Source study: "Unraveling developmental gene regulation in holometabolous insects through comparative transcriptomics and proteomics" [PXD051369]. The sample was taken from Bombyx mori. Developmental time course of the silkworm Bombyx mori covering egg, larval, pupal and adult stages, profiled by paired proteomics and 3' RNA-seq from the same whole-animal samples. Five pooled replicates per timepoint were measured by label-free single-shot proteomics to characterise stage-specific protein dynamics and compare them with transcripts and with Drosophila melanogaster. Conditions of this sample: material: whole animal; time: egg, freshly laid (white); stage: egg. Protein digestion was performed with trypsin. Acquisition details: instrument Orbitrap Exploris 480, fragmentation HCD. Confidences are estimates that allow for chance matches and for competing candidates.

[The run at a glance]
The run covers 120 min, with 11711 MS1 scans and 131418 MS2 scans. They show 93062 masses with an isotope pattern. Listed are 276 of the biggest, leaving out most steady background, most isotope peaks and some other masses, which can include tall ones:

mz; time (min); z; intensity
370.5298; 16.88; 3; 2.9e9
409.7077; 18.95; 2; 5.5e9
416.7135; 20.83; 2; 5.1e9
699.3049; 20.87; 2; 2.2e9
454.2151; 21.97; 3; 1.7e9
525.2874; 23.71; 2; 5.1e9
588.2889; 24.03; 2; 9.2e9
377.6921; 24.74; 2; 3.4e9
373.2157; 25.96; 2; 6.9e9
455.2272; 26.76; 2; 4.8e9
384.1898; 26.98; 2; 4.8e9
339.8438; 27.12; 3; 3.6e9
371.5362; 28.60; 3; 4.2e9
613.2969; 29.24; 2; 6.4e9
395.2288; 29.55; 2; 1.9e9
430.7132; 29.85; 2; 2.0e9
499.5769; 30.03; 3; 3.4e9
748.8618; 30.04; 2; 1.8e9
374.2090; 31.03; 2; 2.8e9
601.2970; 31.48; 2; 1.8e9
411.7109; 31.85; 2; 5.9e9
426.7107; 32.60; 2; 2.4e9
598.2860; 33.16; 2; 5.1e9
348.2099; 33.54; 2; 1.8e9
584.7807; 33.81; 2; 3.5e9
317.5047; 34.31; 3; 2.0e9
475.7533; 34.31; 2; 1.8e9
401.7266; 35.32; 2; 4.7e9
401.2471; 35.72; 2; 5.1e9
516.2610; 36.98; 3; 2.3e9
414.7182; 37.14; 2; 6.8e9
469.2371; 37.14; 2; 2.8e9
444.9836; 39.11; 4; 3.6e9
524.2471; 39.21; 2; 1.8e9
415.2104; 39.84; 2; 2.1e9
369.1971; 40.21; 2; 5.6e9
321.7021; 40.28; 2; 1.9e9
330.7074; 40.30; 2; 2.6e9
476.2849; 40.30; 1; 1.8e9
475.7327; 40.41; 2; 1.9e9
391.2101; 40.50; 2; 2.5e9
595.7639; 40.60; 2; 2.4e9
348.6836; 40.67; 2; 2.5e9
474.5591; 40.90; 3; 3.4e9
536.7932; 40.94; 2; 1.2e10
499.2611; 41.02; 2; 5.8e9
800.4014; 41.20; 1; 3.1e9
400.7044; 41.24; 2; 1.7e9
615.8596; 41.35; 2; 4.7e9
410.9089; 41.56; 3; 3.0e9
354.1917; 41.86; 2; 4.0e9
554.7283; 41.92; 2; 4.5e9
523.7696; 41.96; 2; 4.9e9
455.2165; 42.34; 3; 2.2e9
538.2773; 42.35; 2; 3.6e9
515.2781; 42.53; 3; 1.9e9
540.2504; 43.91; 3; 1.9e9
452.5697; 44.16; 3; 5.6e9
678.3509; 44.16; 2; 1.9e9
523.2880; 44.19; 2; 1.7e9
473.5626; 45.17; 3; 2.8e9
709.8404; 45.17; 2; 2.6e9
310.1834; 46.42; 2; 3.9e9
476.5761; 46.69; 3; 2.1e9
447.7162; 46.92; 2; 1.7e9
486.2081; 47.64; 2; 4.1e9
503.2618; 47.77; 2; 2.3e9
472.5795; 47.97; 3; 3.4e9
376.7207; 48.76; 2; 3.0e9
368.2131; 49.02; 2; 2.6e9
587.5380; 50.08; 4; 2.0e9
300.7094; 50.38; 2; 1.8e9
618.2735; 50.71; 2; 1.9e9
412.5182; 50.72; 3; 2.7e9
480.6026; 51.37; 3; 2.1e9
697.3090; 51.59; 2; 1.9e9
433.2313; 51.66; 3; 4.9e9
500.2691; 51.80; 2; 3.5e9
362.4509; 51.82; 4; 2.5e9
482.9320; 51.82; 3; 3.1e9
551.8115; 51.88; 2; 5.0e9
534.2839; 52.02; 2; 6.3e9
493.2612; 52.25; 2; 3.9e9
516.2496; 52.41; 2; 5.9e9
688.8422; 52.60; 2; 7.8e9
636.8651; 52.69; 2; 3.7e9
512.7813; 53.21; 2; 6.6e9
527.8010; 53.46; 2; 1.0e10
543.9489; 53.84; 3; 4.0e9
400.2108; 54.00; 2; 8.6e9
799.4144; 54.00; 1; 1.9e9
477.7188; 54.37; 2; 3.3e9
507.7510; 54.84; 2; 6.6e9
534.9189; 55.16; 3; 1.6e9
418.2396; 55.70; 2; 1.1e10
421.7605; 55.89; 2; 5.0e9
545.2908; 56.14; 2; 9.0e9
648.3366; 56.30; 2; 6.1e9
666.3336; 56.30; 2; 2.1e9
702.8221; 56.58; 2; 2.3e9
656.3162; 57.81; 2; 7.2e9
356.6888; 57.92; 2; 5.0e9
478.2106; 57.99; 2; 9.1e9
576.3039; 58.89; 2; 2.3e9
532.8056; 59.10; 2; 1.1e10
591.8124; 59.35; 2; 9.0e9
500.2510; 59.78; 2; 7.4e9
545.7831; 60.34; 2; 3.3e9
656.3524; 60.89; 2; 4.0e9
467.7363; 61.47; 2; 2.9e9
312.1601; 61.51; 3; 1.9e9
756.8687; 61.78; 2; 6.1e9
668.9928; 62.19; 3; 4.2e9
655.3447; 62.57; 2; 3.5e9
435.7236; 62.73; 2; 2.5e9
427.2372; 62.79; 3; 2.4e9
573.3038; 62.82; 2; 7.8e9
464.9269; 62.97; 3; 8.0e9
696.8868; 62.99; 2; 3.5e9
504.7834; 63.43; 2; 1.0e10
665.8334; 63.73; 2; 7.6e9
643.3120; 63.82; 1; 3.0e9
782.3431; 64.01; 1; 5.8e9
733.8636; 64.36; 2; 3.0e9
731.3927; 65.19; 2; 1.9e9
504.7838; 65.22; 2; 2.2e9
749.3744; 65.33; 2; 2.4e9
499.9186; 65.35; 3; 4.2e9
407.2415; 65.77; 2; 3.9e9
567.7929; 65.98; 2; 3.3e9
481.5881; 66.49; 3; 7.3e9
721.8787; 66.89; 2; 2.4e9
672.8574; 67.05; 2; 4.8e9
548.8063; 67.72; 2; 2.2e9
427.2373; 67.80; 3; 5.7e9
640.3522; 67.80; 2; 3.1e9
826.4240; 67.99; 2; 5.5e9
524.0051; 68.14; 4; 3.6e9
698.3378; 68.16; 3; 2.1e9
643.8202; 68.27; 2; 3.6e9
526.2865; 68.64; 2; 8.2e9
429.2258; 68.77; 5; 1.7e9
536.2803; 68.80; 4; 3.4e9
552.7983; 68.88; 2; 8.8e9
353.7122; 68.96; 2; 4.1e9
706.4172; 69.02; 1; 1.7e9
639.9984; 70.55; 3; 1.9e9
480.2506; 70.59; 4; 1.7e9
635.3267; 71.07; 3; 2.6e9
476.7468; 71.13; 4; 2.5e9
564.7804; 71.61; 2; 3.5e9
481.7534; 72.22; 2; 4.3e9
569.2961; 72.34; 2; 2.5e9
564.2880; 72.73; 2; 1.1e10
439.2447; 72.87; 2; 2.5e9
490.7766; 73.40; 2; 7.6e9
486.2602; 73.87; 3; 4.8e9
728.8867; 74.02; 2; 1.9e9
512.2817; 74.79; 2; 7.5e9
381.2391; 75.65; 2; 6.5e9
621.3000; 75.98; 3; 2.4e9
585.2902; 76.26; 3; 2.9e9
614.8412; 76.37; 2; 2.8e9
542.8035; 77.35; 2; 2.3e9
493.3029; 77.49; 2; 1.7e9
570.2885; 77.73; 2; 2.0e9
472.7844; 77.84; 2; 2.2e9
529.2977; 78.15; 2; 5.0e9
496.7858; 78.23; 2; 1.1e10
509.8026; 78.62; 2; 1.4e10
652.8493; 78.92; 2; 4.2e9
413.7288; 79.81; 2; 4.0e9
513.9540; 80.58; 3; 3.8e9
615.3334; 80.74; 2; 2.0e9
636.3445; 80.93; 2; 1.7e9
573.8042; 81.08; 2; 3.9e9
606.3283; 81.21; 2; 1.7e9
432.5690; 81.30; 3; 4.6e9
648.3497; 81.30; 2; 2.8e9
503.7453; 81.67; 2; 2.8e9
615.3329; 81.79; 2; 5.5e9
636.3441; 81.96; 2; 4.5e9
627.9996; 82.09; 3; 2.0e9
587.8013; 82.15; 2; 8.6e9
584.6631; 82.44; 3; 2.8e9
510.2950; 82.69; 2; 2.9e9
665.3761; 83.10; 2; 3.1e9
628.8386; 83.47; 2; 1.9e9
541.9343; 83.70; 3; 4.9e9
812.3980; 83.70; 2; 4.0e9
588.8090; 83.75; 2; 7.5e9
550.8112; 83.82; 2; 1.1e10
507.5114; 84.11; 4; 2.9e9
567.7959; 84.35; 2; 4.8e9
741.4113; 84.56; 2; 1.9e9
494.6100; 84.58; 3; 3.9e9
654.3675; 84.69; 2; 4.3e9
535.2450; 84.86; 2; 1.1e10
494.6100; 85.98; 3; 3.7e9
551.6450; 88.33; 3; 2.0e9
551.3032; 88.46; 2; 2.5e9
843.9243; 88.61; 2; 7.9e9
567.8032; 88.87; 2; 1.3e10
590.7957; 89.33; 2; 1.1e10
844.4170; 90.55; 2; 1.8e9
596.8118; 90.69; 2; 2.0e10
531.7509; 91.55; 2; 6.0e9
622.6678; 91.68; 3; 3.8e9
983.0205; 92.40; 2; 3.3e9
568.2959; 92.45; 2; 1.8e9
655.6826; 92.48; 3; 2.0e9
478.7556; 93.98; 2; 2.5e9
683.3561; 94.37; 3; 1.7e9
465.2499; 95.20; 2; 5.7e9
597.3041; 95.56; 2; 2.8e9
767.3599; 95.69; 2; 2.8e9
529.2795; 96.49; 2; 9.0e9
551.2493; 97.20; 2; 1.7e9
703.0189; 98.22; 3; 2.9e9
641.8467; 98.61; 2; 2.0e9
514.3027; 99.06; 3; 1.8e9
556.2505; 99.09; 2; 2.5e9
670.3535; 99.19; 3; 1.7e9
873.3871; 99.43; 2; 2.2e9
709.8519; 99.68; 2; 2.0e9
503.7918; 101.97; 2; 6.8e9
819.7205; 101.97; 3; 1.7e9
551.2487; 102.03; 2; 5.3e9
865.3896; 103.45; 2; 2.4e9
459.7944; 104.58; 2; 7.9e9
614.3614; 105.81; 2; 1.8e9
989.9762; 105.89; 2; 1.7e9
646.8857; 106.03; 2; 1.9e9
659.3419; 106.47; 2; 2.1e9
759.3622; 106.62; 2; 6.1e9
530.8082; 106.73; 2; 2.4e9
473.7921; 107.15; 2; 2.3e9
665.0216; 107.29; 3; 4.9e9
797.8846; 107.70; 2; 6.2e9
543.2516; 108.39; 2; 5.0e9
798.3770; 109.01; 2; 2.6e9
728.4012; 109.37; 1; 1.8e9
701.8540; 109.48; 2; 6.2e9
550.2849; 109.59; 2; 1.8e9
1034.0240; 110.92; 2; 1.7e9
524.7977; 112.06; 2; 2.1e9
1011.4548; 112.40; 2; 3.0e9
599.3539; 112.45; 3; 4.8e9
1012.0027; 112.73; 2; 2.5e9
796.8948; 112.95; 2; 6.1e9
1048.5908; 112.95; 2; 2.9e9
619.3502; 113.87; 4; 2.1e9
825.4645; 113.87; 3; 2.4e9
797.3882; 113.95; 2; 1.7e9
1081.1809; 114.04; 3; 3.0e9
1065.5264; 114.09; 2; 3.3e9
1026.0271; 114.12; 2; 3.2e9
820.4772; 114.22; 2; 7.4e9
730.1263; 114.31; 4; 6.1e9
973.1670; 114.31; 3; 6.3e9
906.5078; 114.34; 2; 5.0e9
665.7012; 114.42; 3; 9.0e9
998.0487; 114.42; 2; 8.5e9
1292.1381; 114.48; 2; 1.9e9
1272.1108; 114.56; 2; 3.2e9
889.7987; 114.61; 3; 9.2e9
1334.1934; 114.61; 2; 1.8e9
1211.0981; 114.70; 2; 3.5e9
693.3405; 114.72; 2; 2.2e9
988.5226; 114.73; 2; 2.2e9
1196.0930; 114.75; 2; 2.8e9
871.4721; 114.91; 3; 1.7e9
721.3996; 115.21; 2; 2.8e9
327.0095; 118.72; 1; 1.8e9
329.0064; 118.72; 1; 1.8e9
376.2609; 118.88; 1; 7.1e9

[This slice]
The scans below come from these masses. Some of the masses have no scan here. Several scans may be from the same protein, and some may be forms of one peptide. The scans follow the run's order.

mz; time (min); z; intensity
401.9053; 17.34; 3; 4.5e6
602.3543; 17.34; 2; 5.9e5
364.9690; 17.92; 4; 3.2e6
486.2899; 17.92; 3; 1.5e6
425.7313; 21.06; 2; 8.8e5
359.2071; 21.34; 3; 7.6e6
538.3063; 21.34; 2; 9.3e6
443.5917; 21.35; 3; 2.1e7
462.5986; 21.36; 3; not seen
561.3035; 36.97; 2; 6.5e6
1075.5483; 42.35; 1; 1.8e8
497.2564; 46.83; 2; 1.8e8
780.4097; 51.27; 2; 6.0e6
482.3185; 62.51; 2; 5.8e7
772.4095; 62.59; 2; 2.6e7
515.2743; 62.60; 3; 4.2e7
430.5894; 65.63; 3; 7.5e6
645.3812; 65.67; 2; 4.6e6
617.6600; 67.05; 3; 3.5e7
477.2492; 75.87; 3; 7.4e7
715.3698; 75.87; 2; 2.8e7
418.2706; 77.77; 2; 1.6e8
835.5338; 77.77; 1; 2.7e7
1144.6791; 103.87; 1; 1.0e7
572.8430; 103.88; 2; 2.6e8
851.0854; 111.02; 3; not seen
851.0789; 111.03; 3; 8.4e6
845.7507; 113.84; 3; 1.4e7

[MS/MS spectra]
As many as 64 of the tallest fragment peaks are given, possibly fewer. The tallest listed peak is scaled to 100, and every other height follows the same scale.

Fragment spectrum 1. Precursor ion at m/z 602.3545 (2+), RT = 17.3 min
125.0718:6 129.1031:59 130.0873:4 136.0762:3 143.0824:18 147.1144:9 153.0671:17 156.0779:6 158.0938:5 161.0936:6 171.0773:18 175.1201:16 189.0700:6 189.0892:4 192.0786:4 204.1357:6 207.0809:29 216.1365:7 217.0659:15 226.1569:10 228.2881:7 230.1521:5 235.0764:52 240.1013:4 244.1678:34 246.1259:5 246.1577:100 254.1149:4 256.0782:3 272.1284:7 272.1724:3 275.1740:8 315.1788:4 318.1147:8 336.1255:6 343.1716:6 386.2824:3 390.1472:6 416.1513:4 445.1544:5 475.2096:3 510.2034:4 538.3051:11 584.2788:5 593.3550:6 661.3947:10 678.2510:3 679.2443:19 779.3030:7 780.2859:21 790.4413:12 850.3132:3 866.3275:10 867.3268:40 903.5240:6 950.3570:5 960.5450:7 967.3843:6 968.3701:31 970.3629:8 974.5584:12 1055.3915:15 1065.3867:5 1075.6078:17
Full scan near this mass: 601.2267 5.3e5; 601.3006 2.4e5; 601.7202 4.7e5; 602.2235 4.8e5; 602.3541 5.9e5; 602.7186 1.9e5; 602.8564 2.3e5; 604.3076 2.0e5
Peptide matches:
1) KTAIETTSKPK [secure]
From: Short-chain dehydrogenase/reductase (BmSDR1, D4Q9I1)
Labelled peaks:
147.1144 y1
244.1678 y2
661.3947 y6
790.4413 y7
903.5240 y8
974.5584 y9
1075.6078 y10
538.3051 y10^2+
230.1521 b2
960.5450 b9
129.1031 y1-H2O
130.0873 y1-NH3
226.1569 y2-H2O
593.3550 parent-H2O^2+

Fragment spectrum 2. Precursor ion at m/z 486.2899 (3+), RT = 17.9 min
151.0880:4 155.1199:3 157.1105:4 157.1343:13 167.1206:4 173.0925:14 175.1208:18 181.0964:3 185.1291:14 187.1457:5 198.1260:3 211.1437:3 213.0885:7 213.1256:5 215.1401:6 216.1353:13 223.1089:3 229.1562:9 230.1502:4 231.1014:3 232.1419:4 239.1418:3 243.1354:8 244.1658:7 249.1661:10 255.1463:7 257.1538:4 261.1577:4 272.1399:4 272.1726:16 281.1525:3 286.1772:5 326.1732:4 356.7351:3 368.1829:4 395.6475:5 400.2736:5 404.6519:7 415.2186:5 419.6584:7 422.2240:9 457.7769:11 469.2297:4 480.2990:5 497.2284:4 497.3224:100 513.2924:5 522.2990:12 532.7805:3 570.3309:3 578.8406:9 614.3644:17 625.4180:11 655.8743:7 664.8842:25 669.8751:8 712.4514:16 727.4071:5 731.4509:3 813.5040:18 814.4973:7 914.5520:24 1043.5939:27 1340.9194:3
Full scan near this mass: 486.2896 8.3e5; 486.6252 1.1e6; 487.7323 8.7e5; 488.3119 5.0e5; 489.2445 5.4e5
Compared with scan 1, this peptide measures about 253.15 Da heavier. The peaks in common include that scan's b2. Moved by the same mass, divided by the ion's charge: scan 1's y1 to 400.2736 (y3 here), y2 to 497.3224 (y4 here), y6 to 914.5520 (y8 here), y7 to 1043.5939 (y9 here), y10^2+ to 664.8842 (y12^2+ here).
Peptide matches:
1) KTAIETTSKPKPR [secure]
From: Short-chain dehydrogenase/reductase (BmSDR1, D4Q9I1)
Labelled peaks:
175.1208 y1
272.1726 y2
400.2736 y3
497.3224 y4
249.1661 y4^2+
625.4180 y5
712.4514 y6
356.7351 y6^2+
813.5040 y7
914.5520 y8
457.7769 y8^2+
1043.5939 y9
522.2990 y9^2+
578.8406 y10^2+
614.3644 y11^2+
664.8842 y12^2+
230.1502 b2
157.1105 y1-H2O
255.1463 y2-NH3
480.2990 y4-NH3
513.2924 y9-H2O^2+
570.3309 y10-NH3^2+
655.8743 y12-H2O^2+
213.1256 b2-NH3
727.4071 b7-H2O
157.1343 int(AI-CO)
173.0925 int(TA)
185.1291 int(AI)
198.1260 int(SK-H2O)
213.0885 int(ET-H2O)
215.1401 int(IE-CO)
216.1353 int(SK)
231.1014 int(ET)
243.1354 int(IE)
286.1772 int(TAI)
415.2186 int(TAIE)

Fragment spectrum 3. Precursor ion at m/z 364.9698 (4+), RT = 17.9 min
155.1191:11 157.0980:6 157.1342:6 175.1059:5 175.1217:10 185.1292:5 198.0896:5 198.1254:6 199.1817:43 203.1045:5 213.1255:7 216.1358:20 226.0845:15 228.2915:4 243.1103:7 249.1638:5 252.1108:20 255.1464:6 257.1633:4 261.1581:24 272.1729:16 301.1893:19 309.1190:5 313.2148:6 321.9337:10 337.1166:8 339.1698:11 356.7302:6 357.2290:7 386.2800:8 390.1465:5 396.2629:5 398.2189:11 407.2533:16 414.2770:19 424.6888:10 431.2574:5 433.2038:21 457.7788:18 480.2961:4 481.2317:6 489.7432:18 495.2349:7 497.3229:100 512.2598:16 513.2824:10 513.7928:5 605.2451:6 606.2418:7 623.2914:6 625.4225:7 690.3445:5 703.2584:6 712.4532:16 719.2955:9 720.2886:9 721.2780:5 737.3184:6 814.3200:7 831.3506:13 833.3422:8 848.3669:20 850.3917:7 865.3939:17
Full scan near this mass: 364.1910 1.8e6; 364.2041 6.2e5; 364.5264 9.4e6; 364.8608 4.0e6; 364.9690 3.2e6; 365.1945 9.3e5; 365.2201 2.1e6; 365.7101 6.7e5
Same neutral mass as scan 2, in a different charge state and at about the same time. Recurring here: scan 2's y1, y2, y4, y4^2+, y5, y6, y6^2+ and y8^2+.
Peptide matches:
1) KTAIETTSKPKPR [secure]
From: Short-chain dehydrogenase/reductase (BmSDR1, D4Q9I1)
Labelled peaks:
175.1217 y1
272.1729 y2
497.3229 y4
249.1638 y4^2+
625.4225 y5
313.2148 y5^2+
712.4532 y6
356.7302 y6^2+
407.2533 y7^2+
457.7788 y8^2+
301.1893 b3
414.2770 b4
255.1464 y2-NH3
480.2961 y4-NH3
513.7928 y9-NH3^2+
213.1255 b2-NH3
396.2629 b4-H2O
386.2800 a4

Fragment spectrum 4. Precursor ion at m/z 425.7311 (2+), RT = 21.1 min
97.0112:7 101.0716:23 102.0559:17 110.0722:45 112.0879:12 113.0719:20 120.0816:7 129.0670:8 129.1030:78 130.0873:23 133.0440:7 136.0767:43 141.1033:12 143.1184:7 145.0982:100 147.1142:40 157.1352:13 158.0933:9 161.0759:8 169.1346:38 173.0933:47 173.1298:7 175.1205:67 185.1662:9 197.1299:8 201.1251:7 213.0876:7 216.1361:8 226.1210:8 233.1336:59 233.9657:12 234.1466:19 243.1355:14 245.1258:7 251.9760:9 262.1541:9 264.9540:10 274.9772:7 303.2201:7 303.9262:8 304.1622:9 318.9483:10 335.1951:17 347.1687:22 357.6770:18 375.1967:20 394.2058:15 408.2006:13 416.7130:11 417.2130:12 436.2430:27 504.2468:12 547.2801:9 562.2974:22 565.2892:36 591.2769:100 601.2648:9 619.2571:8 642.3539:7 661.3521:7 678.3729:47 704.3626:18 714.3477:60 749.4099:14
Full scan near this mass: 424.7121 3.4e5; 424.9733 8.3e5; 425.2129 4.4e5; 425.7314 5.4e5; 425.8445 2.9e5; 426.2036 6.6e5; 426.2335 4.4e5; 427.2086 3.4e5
Peptide matches:
1) TAIETTSK [secure]
From: Short-chain dehydrogenase/reductase (BmSDR1, D4Q9I1)
Labelled peaks:
147.1142 y1
234.1466 y2
335.1951 y3
436.2430 y4
565.2892 y5
678.3729 y6
749.4099 y7
173.0933 b2
129.1030 y1-H2O
130.0873 y1-NH3
216.1361 y2-H2O
547.2801 y5-H2O
661.3521 y6-NH3
145.0982 a2
102.0559 Imm-E

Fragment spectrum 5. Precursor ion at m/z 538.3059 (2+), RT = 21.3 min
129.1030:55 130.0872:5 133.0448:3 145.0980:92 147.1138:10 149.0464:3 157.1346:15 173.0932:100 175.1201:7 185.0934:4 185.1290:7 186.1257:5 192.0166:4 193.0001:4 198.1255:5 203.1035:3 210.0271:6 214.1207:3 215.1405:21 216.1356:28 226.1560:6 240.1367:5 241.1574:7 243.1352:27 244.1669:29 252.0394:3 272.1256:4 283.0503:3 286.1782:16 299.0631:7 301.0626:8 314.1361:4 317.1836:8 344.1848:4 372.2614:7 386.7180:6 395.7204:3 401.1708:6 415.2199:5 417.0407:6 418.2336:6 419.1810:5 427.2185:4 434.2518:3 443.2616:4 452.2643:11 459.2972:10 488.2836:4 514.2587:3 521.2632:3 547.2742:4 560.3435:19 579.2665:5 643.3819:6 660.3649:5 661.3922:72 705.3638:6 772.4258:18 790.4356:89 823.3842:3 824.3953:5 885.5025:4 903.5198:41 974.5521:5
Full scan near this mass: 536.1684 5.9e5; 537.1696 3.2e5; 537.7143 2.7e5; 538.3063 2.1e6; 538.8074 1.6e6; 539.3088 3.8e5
Against scan 1, the neutral mass is about 128.10 Da lighter. Recurring here: scan 1's y1, y2, y6, y7, y8 and y9.
Peptide matches:
1) TAIETTSKPK [secure]
From: Short-chain dehydrogenase/reductase (BmSDR1, D4Q9I1)
Labelled peaks:
147.1138 y1
244.1669 y2
372.2614 y3
459.2972 y4
560.3435 y5
661.3922 y6
790.4356 y7
395.7204 y7^2+
903.5198 y8
452.2643 y8^2+
974.5521 y9
173.0932 b2
286.1782 b3
415.2199 b4
129.1030 y1-H2O
130.0872 y1-NH3
226.1560 y2-H2O
643.3819 y6-H2O
772.4258 y7-H2O
386.7180 y7-H2O^2+
885.5025 y8-H2O
443.2616 y8-H2O^2+
145.0980 a2
157.1346 int(AI-CO)
185.0934 int(TT-H2O)
185.1290 int(AI)
198.1255 int(SK-H2O)
203.1035 int(TT)
215.1405 int(IE-CO)
216.1356 int(SK)
243.1352 int(IE)
317.1836 int(TSK)
344.1848 int(IET)
418.2336 int(TTSK)
419.1810 int(ETTS)

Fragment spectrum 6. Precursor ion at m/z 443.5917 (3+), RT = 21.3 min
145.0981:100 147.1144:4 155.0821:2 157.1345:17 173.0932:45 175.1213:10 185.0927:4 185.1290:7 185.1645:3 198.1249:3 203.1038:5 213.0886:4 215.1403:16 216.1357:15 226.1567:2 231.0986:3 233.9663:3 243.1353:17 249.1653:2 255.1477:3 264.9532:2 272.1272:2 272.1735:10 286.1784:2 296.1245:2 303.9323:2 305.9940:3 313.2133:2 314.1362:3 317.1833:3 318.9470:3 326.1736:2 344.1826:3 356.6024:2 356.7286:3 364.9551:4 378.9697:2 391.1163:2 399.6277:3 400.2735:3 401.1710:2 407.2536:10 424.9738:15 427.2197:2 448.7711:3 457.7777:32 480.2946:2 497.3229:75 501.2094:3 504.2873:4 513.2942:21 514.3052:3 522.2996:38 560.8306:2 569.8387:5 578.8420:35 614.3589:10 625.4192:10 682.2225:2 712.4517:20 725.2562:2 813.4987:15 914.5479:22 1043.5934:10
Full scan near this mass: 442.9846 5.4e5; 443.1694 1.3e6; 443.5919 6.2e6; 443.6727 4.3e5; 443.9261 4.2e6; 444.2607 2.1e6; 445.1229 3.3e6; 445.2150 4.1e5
Relative to scan 2, this peptide measures about 128.09 Da lighter. The peaks in common include that scan's y6^2+, y7, y8, y8^2+, y9, y9^2+, y10^2+ and y11^2+.
Peptide matches:
1) TAIETTSKPKPR [secure]
From: Short-chain dehydrogenase/reductase (BmSDR1, D4Q9I1)
Labelled peaks:
175.1213 y1
272.1735 y2
400.2735 y3
497.3229 y4
249.1653 y4^2+
625.4192 y5
313.2133 y5^2+
712.4517 y6
356.7286 y6^2+
813.4987 y7
407.2536 y7^2+
914.5479 y8
457.7777 y8^2+
1043.5934 y9
522.2996 y9^2+
578.8420 y10^2+
614.3589 y11^2+
173.0932 b2
286.1784 b3
255.1477 y2-NH3
480.2946 y4-NH3
448.7711 y8-H2O^2+
513.2942 y9-H2O^2+
569.8387 y10-H2O^2+
155.0821 b2-H2O
145.0981 a2
157.1345 int(AI-CO)
185.0927 int(TT-H2O)
185.1290 int(AI)
198.1249 int(SK-H2O)
203.1038 int(TT)
213.0886 int(ET-H2O)
215.1403 int(IE-CO)
216.1357 int(SK)
226.1567 int(KP)
231.0986 int(ET)
243.1353 int(IE)
317.1833 int(TSK)
326.1736 int(IET-H2O)
344.1826 int(IET)

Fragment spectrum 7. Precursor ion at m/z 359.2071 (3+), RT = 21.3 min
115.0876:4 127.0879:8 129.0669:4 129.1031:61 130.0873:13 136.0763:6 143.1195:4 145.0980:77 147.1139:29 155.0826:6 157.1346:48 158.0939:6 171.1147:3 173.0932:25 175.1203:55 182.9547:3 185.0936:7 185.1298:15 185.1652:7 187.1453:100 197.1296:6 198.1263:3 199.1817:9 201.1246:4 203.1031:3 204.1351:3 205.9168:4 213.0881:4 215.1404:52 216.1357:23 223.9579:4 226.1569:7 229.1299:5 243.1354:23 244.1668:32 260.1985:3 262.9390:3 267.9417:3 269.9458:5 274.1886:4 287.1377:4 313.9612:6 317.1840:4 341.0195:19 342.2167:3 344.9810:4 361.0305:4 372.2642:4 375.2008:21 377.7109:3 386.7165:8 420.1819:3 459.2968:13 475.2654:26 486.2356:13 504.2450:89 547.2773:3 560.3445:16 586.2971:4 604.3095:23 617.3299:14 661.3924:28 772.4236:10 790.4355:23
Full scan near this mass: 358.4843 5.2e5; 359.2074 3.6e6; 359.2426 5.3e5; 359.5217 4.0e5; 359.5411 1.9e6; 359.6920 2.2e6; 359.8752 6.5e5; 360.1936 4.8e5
The same neutral mass as scan 5, in a different charge state and at about the same time. Recurring here: that scan's b2, y1, y2, y3, y4, y5, y6 and y7.
Peptide matches:
1) TAIETTSKPK [secure]
From: Short-chain dehydrogenase/reductase (BmSDR1, D4Q9I1)
Labelled peaks:
147.1139 y1
244.1668 y2
372.2642 y3
459.2968 y4
560.3445 y5
661.3924 y6
790.4355 y7
173.0932 b2
129.1031 y1-H2O
130.0873 y1-NH3
226.1569 y2-H2O
772.4236 y7-H2O
386.7165 y7-H2O^2+
155.0826 b2-H2O
145.0980 a2
317.1840 int(TSK)

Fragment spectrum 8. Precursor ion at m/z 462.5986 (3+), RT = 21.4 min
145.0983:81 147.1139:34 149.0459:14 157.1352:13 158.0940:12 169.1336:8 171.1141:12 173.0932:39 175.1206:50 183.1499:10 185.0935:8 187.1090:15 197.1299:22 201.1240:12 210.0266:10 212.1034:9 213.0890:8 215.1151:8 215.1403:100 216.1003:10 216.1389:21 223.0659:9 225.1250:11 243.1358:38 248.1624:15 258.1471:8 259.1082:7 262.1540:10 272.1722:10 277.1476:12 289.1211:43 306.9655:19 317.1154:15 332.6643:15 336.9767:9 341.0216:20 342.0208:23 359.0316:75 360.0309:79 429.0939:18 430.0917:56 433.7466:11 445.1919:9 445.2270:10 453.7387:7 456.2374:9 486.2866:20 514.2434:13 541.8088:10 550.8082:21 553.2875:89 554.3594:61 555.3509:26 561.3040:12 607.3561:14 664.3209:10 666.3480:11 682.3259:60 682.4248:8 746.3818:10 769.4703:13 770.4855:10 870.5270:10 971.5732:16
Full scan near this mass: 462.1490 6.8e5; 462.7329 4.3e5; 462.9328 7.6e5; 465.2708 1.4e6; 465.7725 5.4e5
Peptide matches:
1) TAIETTSK(+57.02)PKPR [outside chance]
2) TAIETTSKPK(+57.02)PR [outside chance]
The doubt is over which residue is modified.
From: Short-chain dehydrogenase/reductase (BmSDR1, D4Q9I1), if the peptide is right
Labelled peaks (first sequence):
175.1206 y1
272.1722 y2
682.4248 y5
769.4703 y6
870.5270 y7
971.5732 y8
486.2866 y8^2+
550.8082 y9^2+
607.3561 y10^2+
173.0932 b2
445.2270 b8^2+
158.0940 y1-NH3
541.8088 y9-H2O^2+
145.0983 a2

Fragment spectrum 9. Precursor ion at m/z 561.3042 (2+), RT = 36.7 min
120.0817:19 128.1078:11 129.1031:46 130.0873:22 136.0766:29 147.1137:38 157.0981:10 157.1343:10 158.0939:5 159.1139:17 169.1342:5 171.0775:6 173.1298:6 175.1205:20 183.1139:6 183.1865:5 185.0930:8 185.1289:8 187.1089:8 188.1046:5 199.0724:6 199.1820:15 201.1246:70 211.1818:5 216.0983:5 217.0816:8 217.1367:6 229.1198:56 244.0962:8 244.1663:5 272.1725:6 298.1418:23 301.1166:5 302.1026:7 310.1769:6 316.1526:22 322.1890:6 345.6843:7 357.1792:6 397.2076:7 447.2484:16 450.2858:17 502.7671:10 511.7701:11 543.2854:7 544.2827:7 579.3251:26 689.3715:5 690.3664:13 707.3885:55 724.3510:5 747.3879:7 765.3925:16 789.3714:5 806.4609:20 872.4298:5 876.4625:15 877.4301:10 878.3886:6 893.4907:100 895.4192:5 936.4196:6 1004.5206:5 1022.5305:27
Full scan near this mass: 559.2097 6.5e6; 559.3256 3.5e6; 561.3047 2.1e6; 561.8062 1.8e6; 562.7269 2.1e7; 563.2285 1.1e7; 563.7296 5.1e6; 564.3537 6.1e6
Peptide matches:
1) VESVQEFRK [secure]
From: Short-chain dehydrogenase/reductase (BmSDR1, D4Q9I1)
Labelled peaks:
147.1137 y1
450.2858 y3
579.3251 y4
707.3885 y5
806.4609 y6
893.4907 y7
447.2484 y7^2+
1022.5305 y8
511.7701 y8^2+
229.1198 b2
316.1526 b3
543.2854 b5
129.1031 y1-H2O
130.0873 y1-NH3
689.3715 y5-H2O
690.3664 y5-NH3
345.6843 y5-NH3^2+
876.4625 y7-NH3
1004.5206 y8-H2O
502.7671 y8-H2O^2+
298.1418 b3-H2O
397.2076 b4-H2O
201.1246 a2
159.1139 int(SV-CO)
187.1089 int(SV)
199.0724 int(ES-H2O)
217.0816 int(ES)
357.1792 int(VQE)
120.0817 Imm-F

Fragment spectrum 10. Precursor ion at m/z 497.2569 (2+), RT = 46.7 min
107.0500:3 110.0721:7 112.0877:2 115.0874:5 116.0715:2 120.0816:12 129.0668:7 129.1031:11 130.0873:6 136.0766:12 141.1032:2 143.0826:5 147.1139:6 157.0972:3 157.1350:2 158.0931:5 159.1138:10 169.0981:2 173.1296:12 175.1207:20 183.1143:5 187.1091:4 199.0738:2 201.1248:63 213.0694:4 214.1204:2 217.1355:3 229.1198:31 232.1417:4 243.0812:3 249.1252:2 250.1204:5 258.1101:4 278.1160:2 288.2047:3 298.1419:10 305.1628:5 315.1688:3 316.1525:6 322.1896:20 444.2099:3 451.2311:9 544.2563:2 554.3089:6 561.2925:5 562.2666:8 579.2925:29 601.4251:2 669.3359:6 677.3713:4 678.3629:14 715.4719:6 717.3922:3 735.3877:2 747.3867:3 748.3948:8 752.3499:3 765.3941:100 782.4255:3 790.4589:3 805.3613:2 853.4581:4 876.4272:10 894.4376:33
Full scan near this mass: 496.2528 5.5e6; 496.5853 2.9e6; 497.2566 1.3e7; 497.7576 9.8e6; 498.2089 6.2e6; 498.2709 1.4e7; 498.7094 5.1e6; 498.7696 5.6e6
Against scan 9, this peptide measures about 128.09 Da lighter. Recurring here: scan 9's b2 and b3. Shifted by that mass: that scan's y3 to 322.1896 (y2 here), y4 to 451.2311 (y3 here), y5 to 579.2925 (y4 here), y6 to 678.3629 (y5 here), y7 to 765.3941 (y6 here).
Peptide matches:
1) VESVQEFR [secure]
From: Short-chain dehydrogenase/reductase (BmSDR1, D4Q9I1)
Labelled peaks:
175.1207 y1
322.1896 y2
451.2311 y3
579.2925 y4
678.3629 y5
765.3941 y6
894.4376 y7
229.1198 b2
316.1525 b3
158.0931 y1-NH3
305.1628 y2-NH3
562.2666 y4-NH3
747.3867 y6-H2O
876.4272 y7-H2O
298.1419 b3-H2O
201.1248 a2
159.1138 int(SV-CO)
169.0981 int(SV-H2O)
187.1091 int(SV)
258.1101 int(QE)
315.1688 int(SVQ)
444.2099 int(ESVQ)
112.0877 Imm-R-NH3
120.0816 Imm-F

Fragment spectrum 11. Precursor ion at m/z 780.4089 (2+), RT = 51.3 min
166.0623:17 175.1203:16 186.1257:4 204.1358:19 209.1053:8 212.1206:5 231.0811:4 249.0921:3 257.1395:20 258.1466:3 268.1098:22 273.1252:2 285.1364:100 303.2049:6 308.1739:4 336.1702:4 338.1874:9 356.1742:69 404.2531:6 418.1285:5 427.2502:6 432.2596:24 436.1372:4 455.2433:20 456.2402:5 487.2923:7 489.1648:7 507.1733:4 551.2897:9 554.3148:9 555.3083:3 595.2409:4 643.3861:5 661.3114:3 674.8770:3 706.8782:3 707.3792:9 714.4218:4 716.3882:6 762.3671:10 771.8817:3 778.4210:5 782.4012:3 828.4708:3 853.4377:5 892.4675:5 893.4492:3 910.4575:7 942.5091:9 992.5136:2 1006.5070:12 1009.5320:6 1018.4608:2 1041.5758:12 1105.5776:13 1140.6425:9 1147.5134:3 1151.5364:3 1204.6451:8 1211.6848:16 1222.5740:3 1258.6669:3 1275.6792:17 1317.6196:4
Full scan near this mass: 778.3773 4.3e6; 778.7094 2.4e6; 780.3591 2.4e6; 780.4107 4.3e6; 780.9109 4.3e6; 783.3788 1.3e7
Peptide matches:
1) FHAVVNNAGVM(+15.99)TVGK [secure]
From: Short-chain dehydrogenase/reductase (BmSDR1, D4Q9I1)
Labelled peaks:
204.1358 y2
303.2049 y3
404.2531 y4
551.2897 y5
707.3792 y7
778.4210 y8
892.4675 y9
1006.5070 y10
1105.5776 y11
1204.6451 y12
1275.6792 y13
706.8782 y14^2+
285.1364 b2
356.1742 b3
455.2433 b4
554.3148 b5
782.4012 b7
853.4377 b8
910.4575 b9
1009.5320 b10
186.1257 y2-H2O
487.2923 y5-CH4SO
643.3861 y7-CH4SO
714.4218 y8-CH4SO
942.5091 y10-CH4SO
1041.5758 y11-CH4SO
1140.6425 y12-CH4SO
1211.6848 y13-CH4SO
1258.6669 y13-NH3
674.8770 y14-CH4SO^2+
257.1395 a2
427.2502 a4
209.1053 int(HA)
231.0811 int(M(+15.99)T-H2O)
249.0921 int(M(+15.99)T)
258.1466 int(TVG)
308.1739 int(HAV)

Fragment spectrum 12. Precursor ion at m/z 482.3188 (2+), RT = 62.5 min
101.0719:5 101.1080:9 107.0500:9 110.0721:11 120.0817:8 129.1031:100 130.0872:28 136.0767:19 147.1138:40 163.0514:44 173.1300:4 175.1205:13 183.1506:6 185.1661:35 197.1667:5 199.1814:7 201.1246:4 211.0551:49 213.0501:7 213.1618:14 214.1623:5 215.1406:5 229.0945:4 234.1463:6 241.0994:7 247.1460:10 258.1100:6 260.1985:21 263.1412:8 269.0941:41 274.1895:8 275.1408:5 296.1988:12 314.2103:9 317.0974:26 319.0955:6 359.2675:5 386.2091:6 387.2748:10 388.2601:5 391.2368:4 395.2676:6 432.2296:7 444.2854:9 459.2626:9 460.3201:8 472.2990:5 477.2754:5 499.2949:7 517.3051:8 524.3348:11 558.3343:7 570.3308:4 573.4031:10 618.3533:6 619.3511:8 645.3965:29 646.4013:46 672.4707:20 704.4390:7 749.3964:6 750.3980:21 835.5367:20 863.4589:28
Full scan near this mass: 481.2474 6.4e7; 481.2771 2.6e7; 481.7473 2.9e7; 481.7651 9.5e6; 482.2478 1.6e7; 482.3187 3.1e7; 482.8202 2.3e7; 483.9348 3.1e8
Peptide matches:
1) KYVLTVLK [secure]
From: Short-chain dehydrogenase/reductase (BmSDR1, D4Q9I1)
Labelled peaks:
147.1138 y1
260.1985 y2
359.2675 y3
460.3201 y4
573.4031 y5
672.4707 y6
835.5367 y7
391.2368 b3
704.4390 b6
129.1031 y1-H2O
130.0872 y1-NH3
275.1408 b2-NH3
101.1080 a1
296.1988 int(VLT-H2O)
314.2103 int(VLT)
477.2754 int(YVLT)
136.0767 Imm-Y

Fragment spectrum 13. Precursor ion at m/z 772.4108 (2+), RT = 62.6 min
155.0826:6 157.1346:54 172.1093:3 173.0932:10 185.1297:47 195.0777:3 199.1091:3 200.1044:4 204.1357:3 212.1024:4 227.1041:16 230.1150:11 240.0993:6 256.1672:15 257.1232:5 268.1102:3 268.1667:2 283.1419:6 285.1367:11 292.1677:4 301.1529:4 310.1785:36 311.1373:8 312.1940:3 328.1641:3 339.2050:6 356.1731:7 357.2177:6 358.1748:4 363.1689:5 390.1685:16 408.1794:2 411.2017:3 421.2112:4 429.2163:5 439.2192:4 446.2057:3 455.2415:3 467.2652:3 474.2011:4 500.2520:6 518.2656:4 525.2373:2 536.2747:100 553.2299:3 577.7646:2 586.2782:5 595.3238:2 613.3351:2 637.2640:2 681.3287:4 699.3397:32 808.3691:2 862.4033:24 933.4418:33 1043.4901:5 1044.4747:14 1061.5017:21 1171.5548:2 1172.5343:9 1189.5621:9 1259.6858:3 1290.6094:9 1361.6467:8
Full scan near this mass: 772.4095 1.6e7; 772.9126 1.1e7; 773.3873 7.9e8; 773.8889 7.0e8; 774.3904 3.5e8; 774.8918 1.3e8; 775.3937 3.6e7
Against scan 11, the neutral mass is about 16.00 Da lighter. Recurring here: scan 11's b2, b3, b4 and y2. Shifted by that mass: that scan's y13 to 1259.6858.
Peptide matches:
1) FHAVVNNAGVMTVGK [probable]
From: Short-chain dehydrogenase/reductase (BmSDR1, D4Q9I1)
Labelled peaks:
204.1357 y2
1259.6858 y13
285.1367 b2
356.1731 b3
455.2415 b4
518.2656 y5-NH3
328.1641 int(VNN)
Looks chimeric with: ALATQQAYYPEYK, 2+, precursor 773.38. Ions: b2 185.1297, b3 256.1672, y2 310.1785, b4 357.2177, y3 439.2192, y4 536.2747, b6 613.3351, y5 699.3397, y6 862.4033, y7 933.4418, y8 1061.5017, y9 1189.5621, y10 1290.6094, y11 1361.6467

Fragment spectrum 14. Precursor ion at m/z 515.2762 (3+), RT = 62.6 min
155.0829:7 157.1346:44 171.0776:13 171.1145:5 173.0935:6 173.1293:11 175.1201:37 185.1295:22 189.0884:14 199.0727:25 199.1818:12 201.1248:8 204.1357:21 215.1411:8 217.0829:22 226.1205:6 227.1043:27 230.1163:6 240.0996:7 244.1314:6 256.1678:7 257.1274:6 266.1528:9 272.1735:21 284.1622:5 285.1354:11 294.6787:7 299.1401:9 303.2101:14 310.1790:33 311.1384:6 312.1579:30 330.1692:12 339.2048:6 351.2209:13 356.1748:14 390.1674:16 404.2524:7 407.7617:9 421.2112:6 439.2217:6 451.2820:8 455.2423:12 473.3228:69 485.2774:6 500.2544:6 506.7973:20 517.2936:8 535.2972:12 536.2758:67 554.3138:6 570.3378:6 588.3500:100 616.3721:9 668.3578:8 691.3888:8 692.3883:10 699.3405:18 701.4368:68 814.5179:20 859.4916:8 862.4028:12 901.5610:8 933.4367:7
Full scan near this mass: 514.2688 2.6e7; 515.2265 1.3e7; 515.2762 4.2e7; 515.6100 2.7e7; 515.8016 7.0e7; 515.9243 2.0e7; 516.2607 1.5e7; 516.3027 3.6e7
Same neutral mass as scan 13, in a different charge state and at about the same time. Shared peaks include that scan's b2, b3, b4 and y2.
Peptide matches:
1) FHAVVNNAGVMTVGK [secure]
From: Short-chain dehydrogenase/reductase (BmSDR1, D4Q9I1)
Labelled peaks:
204.1357 y2
303.2101 y3
404.2524 y4
535.2972 y5
691.3888 y7
285.1354 b2
356.1748 b3
455.2423 b4
554.3138 b5
668.3578 b6
517.2936 y5-H2O
Looks chimeric with: ALATQQAYYPEYK, 3+, precursor 515.93. Ions: b2 185.1295, b3 256.1678, y2 310.1790, y3 439.2217, b5 485.2774, y4 536.2758, y5 699.3405, y6 862.4028, y7 933.4367

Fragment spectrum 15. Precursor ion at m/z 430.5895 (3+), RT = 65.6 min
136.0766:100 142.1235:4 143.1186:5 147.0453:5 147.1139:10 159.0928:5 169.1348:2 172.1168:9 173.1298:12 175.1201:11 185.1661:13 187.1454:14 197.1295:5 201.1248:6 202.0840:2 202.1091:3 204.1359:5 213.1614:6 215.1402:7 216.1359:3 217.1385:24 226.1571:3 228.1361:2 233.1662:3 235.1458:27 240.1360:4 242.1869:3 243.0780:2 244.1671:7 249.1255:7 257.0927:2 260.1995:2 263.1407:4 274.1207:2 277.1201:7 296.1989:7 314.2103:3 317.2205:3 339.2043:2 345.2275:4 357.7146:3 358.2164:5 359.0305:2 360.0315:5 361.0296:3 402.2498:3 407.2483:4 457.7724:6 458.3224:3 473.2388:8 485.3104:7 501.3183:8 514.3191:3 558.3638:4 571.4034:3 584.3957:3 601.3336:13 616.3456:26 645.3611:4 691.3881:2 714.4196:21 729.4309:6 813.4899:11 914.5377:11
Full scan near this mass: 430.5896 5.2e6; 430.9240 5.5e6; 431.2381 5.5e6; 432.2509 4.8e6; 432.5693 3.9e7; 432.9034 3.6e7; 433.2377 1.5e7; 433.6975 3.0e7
Peptide matches:
1) YVLTVLKDNPK [secure]
From: Short-chain dehydrogenase/reductase (BmSDR1, D4Q9I1)
Labelled peaks:
147.1139 y1
244.1671 y2
473.2388 y4
601.3336 y5
714.4196 y6
357.7146 y6^2+
813.4899 y7
407.2483 y7^2+
914.5377 y8
457.7724 y8^2+
514.3191 y9^2+
263.1407 b2
226.1571 y2-H2O
358.2164 b3-H2O
235.1458 a2
173.1298 int(TV-CO)
185.1661 int(VL-CO)
187.1454 int(LT-CO)
197.1295 int(LT-H2O)
201.1248 int(TV)
213.1614 int(VL)
215.1402 int(LT)
242.1869 int(LK)
296.1989 int(VLT-H2O)
314.2103 int(VLT)
136.0766 Imm-Y
Looks chimeric with: MIDVLNR, 2+, precursor 430.74. Ions: y1 175.1201, y3 402.2498, y4 501.3183, y5 616.3456, y6 729.4309

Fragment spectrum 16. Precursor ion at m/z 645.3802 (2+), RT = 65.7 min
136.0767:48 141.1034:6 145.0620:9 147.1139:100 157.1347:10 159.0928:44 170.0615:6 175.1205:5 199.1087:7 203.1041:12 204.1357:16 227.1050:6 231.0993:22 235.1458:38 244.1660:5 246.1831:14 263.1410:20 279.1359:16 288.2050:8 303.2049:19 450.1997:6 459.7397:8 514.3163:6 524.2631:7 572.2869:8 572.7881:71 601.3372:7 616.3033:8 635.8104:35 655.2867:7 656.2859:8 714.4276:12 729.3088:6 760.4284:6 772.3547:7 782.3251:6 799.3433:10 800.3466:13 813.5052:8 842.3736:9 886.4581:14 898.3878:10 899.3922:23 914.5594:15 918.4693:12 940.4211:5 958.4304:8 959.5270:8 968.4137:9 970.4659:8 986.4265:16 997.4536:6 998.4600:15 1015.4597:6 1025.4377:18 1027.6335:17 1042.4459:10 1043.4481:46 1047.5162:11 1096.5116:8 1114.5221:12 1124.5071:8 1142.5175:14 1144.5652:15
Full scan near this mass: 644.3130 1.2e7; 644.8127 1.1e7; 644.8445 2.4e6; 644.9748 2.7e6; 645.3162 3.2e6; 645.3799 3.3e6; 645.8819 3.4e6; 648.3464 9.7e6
Same neutral mass as scan 15, in a different charge state and at about the same time. Recurring here: scan 15's b2, y1, y2, y5, y6, y7 and y9^2+.
Peptide matches:
1) YVLTVLKDNPK [probable]
From: Short-chain dehydrogenase/reductase (BmSDR1, D4Q9I1)
Labelled peaks:
147.1139 y1
244.1660 y2
601.3372 y5
714.4276 y6
813.5052 y7
1027.6335 y9
514.3163 y9^2+
263.1410 b2
914.5594 b8-H2O
235.1458 a2
136.0767 Imm-Y

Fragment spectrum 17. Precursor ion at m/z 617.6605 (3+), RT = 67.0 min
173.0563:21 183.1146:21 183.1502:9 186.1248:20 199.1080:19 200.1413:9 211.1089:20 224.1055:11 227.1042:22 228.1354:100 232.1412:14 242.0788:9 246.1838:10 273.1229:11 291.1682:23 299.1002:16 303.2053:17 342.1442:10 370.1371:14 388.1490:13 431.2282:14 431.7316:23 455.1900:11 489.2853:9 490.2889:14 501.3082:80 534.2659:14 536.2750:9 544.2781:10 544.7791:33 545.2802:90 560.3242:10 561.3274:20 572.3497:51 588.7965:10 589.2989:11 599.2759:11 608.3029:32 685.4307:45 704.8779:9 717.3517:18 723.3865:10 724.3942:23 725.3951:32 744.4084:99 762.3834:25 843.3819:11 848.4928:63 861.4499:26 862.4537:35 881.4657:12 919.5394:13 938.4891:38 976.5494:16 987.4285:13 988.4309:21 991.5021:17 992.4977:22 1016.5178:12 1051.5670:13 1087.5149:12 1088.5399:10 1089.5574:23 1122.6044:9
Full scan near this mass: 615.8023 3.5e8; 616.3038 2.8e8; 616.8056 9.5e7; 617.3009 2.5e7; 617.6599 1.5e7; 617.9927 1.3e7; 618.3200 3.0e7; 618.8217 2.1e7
Peptide matches: no reliable match

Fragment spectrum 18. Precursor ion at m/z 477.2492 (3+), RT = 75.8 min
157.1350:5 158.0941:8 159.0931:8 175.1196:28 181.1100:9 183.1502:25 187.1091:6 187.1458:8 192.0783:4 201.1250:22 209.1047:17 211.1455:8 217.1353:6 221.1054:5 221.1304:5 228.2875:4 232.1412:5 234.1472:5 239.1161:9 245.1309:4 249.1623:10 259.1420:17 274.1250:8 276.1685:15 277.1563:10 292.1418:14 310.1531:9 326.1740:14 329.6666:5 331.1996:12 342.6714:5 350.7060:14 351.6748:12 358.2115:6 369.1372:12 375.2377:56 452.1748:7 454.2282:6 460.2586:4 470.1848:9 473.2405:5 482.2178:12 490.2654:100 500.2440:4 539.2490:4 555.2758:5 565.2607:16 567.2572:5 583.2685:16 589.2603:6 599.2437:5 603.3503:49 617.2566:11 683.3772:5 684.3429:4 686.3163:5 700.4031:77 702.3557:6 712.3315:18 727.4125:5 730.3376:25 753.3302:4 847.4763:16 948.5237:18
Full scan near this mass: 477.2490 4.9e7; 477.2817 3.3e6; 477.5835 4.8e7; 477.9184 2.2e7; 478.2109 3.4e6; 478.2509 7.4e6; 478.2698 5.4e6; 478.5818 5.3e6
Peptide matches:
1) LC(+57.02)AHTFPLDVTR [secure]
From: Short-chain dehydrogenase/reductase (BmSDR1, D4Q9I1)
Labelled peaks:
175.1196 y1
276.1685 y2
375.2377 y3
490.2654 y4
603.3503 y5
700.4031 y6
350.7060 y6^2+
847.4763 y7
948.5237 y8
274.1250 b2
482.2178 b4
583.2685 b5
292.1418 b5^2+
730.3376 b6
158.0941 y1-NH3
259.1420 y2-NH3
358.2115 y3-NH3
473.2405 y4-NH3
683.3772 y6-NH3
565.2607 b5-H2O
712.3315 b6-H2O
454.2282 a4
555.2758 a5
181.1100 int(AH-CO)
183.1502 int(PL-CO)
201.1250 int(VT)
209.1047 int(AH)
211.1455 int(PL)
217.1353 int(FP-CO)
221.1054 int(HT-H2O)
239.1161 int(HT)
245.1309 int(FP)
310.1531 int(AHT)
326.1740 int(PLD)
369.1372 int(C(+57.02)AH)
470.1848 int(C(+57.02)AHT)

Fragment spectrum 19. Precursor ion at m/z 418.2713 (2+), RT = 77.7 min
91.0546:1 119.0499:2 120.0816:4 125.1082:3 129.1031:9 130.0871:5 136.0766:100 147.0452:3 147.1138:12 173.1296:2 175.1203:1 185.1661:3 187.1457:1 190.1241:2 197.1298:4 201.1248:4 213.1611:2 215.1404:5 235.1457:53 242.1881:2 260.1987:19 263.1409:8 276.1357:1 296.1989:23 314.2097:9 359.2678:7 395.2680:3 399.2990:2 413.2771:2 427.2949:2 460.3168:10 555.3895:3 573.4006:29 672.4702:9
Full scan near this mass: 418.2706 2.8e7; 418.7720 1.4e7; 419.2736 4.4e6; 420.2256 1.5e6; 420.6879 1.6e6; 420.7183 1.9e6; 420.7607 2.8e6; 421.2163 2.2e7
Compared with scan 12, this peptide measures about 128.10 Da lighter. The peaks in common include scan 12's y1, y2, y3, y4, y5 and y6. Shifted by that mass: scan 12's b3 to 263.1409 (b2 here).
Peptide matches:
1) YVLTVLK [secure]
From: Short-chain dehydrogenase/reductase (BmSDR1, D4Q9I1)
Labelled peaks:
147.1138 y1
260.1987 y2
359.2678 y3
460.3168 y4
573.4006 y5
672.4702 y6
263.1409 b2
129.1031 y1-H2O
130.0871 y1-NH3
242.1881 y2-H2O
555.3895 y5-H2O
235.1457 a2
173.1296 int(TV-CO)
185.1661 int(VL-CO)
187.1457 int(LT-CO)
197.1298 int(LT-H2O)
201.1248 int(TV)
213.1611 int(VL)
215.1404 int(LT)
296.1989 int(VLT-H2O)
314.2097 int(VLT)
413.2771 int(VLTV)
427.2949 int(LTVL)
136.0766 Imm-Y

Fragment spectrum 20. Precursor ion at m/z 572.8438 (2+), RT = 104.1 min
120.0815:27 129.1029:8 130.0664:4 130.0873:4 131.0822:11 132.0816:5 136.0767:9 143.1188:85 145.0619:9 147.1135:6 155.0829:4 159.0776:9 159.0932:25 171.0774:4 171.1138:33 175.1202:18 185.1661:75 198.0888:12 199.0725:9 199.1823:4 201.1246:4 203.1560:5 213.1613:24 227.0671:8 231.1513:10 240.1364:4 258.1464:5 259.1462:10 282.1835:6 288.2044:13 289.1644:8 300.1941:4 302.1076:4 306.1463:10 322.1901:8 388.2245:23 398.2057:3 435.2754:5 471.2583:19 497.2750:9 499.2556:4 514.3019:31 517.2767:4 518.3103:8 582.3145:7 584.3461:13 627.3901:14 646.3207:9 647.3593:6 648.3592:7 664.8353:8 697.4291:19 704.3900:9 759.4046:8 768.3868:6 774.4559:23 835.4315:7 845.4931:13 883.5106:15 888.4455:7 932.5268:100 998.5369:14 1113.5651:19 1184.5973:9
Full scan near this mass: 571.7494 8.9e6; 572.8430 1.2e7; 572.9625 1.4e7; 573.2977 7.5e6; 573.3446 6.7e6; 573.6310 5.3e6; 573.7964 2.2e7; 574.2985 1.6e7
Peptide matches:
1) VISAFLPEIR [secure]
From: Short-chain dehydrogenase/reductase (BmSDR1, D4Q9I1)
Labelled peaks:
175.1202 y1
288.2044 y2
514.3019 y4
627.3901 y5
774.4559 y6
845.4931 y7
932.5268 y8
213.1613 b2
300.1941 b3
497.2750 y4-NH3
282.1835 b3-H2O
185.1661 a2
306.1463 int(SAF)
120.0815 Imm-F

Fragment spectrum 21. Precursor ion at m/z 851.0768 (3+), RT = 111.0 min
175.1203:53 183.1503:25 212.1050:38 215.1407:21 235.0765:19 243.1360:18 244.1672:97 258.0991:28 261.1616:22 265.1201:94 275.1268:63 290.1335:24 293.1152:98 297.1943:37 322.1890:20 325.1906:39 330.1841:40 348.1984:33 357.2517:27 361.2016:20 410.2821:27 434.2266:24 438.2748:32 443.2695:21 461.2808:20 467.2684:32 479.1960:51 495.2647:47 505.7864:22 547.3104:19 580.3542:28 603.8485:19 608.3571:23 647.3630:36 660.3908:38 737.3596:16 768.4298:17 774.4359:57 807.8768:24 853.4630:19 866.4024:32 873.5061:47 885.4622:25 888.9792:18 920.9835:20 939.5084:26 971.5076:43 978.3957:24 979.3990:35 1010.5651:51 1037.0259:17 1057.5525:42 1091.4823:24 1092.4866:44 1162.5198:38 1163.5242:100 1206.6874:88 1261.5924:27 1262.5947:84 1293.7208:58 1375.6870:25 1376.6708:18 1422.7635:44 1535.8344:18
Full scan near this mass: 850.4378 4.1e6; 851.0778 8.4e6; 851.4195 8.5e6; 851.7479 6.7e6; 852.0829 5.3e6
Peptide matches:
1) YEWMTASM(+15.99)IESPVHVNLLGAMR [probable]
From: Short-chain dehydrogenase/reductase (BmSDR1, D4Q9I1)
Labelled peaks:
175.1203 y1
434.2266 y4
547.3104 y5
660.3908 y6
774.4359 y7
873.5061 y8
1010.5651 y9
505.7864 y9^2+
1206.6874 y11
603.8485 y11^2+
1293.7208 y12
647.3630 y12^2+
1422.7635 y13
768.4298 y14^2+
885.4622 y16^2+
920.9835 y17^2+
971.5076 y18^2+
1037.0259 y19^2+
293.1152 b2
479.1960 b3
322.1890 y6-NH3^2+
853.4630 y16-CH4SO^2+
888.9792 y17-CH4SO^2+
939.5084 y18-CH4SO^2+
265.1201 a2
215.1407 int(IE-CO)
235.0765 int(SM(+15.99))
243.1360 int(IE)

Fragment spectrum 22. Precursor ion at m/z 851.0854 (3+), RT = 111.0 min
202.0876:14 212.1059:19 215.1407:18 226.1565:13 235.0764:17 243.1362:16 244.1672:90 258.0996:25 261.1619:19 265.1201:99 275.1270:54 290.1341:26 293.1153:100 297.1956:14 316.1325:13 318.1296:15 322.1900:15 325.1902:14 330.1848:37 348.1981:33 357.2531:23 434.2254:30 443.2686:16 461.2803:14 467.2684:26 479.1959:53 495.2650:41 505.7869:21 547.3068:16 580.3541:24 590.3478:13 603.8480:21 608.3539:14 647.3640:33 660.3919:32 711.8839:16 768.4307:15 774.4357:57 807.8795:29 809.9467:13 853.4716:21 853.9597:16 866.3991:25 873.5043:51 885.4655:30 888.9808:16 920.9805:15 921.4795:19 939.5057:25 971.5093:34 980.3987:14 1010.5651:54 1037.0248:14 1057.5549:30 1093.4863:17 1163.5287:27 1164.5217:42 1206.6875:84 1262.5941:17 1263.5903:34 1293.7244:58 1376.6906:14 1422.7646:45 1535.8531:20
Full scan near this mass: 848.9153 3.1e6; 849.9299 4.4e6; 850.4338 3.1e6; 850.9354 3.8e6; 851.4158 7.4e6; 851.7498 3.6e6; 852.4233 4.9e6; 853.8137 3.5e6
Same precursor as scan 21 and at about the same time. The peaks in common include scan 21's y12, y12^2+, y13, y14^2+, y16^2+, y17^2+, y18^2+ and y19^2+.
Peptide matches:
1) YEWMTASM(+15.99)IESPVHVNLLGAMR [secure]
From: Short-chain dehydrogenase/reductase (BmSDR1, D4Q9I1)
Labelled peaks:
434.2254 y4
547.3068 y5
660.3919 y6
774.4357 y7
873.5043 y8
1010.5651 y9
505.7869 y9^2+
1206.6875 y11
603.8480 y11^2+
1293.7244 y12
647.3640 y12^2+
1422.7646 y13
711.8839 y13^2+
1535.8531 y14
768.4307 y14^2+
885.4655 y16^2+
920.9805 y17^2+
971.5093 y18^2+
1037.0248 y19^2+
293.1153 b2
479.1959 b3
322.1900 y6-NH3^2+
888.9808 y17-CH4SO^2+
939.5057 y18-CH4SO^2+
265.1201 a2
215.1407 int(IE-CO)
235.0764 int(SM(+15.99))
243.1362 int(IE)
290.1341 int(WM-CO)
316.1325 int(EW)
318.1296 int(WM)
921.4795 y17^2+ 13C

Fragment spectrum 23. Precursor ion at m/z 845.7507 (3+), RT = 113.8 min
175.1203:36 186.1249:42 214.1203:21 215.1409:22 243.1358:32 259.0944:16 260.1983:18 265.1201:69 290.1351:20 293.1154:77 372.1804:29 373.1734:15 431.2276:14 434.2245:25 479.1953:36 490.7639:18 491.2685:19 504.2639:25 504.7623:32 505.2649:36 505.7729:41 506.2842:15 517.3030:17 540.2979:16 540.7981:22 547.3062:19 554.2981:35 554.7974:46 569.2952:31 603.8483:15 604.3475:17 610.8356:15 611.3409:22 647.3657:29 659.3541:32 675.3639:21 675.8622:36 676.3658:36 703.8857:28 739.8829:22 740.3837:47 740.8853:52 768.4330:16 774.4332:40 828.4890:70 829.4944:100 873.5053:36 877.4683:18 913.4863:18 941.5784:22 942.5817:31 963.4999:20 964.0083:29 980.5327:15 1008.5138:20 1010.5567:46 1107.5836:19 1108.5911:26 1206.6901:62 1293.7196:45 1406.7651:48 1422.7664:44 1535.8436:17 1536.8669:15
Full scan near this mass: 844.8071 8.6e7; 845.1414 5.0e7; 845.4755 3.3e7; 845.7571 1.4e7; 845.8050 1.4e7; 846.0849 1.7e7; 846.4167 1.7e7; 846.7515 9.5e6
Relative to scan 21, this peptide measures about 15.98 Da lighter. Shared peaks include that scan's y8, y9, y11, y11^2+, y12, y12^2+, y13 and y14^2+. Shifted by that mass, divided by the ion's charge: scan 21's y16^2+ to 877.4683, y18^2+ to 963.4999.
Peptide matches:
1) YEWMTASMIESPVHVNLLGAMR [secure]
From: Short-chain dehydrogenase/reductase (BmSDR1, D4Q9I1)
Labelled peaks:
175.1203 y1
434.2245 y4
547.3062 y5
774.4332 y7
873.5053 y8
1010.5567 y9
1206.6901 y11
603.8483 y11^2+
1293.7196 y12
647.3657 y12^2+
1422.7664 y13
1535.8436 y14
768.4330 y14^2+
877.4683 y16^2+
963.4999 y18^2+
293.1154 b2
479.1953 b3
265.1201 a2
604.3475 y11^2+ 13C
964.0083 y18^2+ 13C

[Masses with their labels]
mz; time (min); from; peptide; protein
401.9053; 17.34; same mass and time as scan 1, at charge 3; KTAIETTSKPK; BmSDR1
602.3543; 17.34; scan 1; KTAIETTSKPK; BmSDR1
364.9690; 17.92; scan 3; KTAIETTSKPKPR; BmSDR1
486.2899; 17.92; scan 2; KTAIETTSKPKPR; BmSDR1
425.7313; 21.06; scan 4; TAIETTSK; BmSDR1
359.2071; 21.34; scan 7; TAIETTSKPK; BmSDR1
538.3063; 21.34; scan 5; TAIETTSKPK; BmSDR1
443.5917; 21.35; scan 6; TAIETTSKPKPR; BmSDR1
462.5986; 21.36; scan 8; TAIETTSK(+57.02)PKPR (only a guess); BmSDR1, if the peptide is right
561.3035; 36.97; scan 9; VESVQEFRK; BmSDR1
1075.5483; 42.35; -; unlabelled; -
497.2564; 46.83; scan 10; VESVQEFR; BmSDR1
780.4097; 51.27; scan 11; FHAVVNNAGVM(+15.99)TVGK; BmSDR1
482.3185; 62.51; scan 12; KYVLTVLK; BmSDR1
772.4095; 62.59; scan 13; FHAVVNNAGVMTVGK; BmSDR1
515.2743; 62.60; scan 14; FHAVVNNAGVMTVGK; BmSDR1
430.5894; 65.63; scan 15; YVLTVLKDNPK; BmSDR1
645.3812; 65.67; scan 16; YVLTVLKDNPK; BmSDR1
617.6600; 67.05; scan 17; unlabelled; -
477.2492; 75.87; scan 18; LC(+57.02)AHTFPLDVTR; BmSDR1
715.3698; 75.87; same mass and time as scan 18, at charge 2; LC(+57.02)AHTFPLDVTR; BmSDR1
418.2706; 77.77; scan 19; YVLTVLK; BmSDR1
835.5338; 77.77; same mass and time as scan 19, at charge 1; YVLTVLK; BmSDR1
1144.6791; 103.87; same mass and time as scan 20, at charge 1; VISAFLPEIR; BmSDR1
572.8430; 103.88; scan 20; VISAFLPEIR; BmSDR1
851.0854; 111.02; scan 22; YEWMTASM(+15.99)IESPVHVNLLGAMR; BmSDR1
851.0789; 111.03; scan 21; YEWMTASM(+15.99)IESPVHVNLLGAMR; BmSDR1
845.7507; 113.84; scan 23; YEWMTASMIESPVHVNLLGAMR; BmSDR1

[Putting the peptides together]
- Scans 1, 2, 3, 4, 5, 6, 7, 9, 10, 11, 12, 13, 14, 15, 16, 18, 19, 20, 21, 22 and 23: 14 peptides of Short-chain dehydrogenase/reductase (BmSDR1, D4Q9I1). These scans cover residues 50-81 and 84-143 of its 306 residues. Scan 8 may belong here too.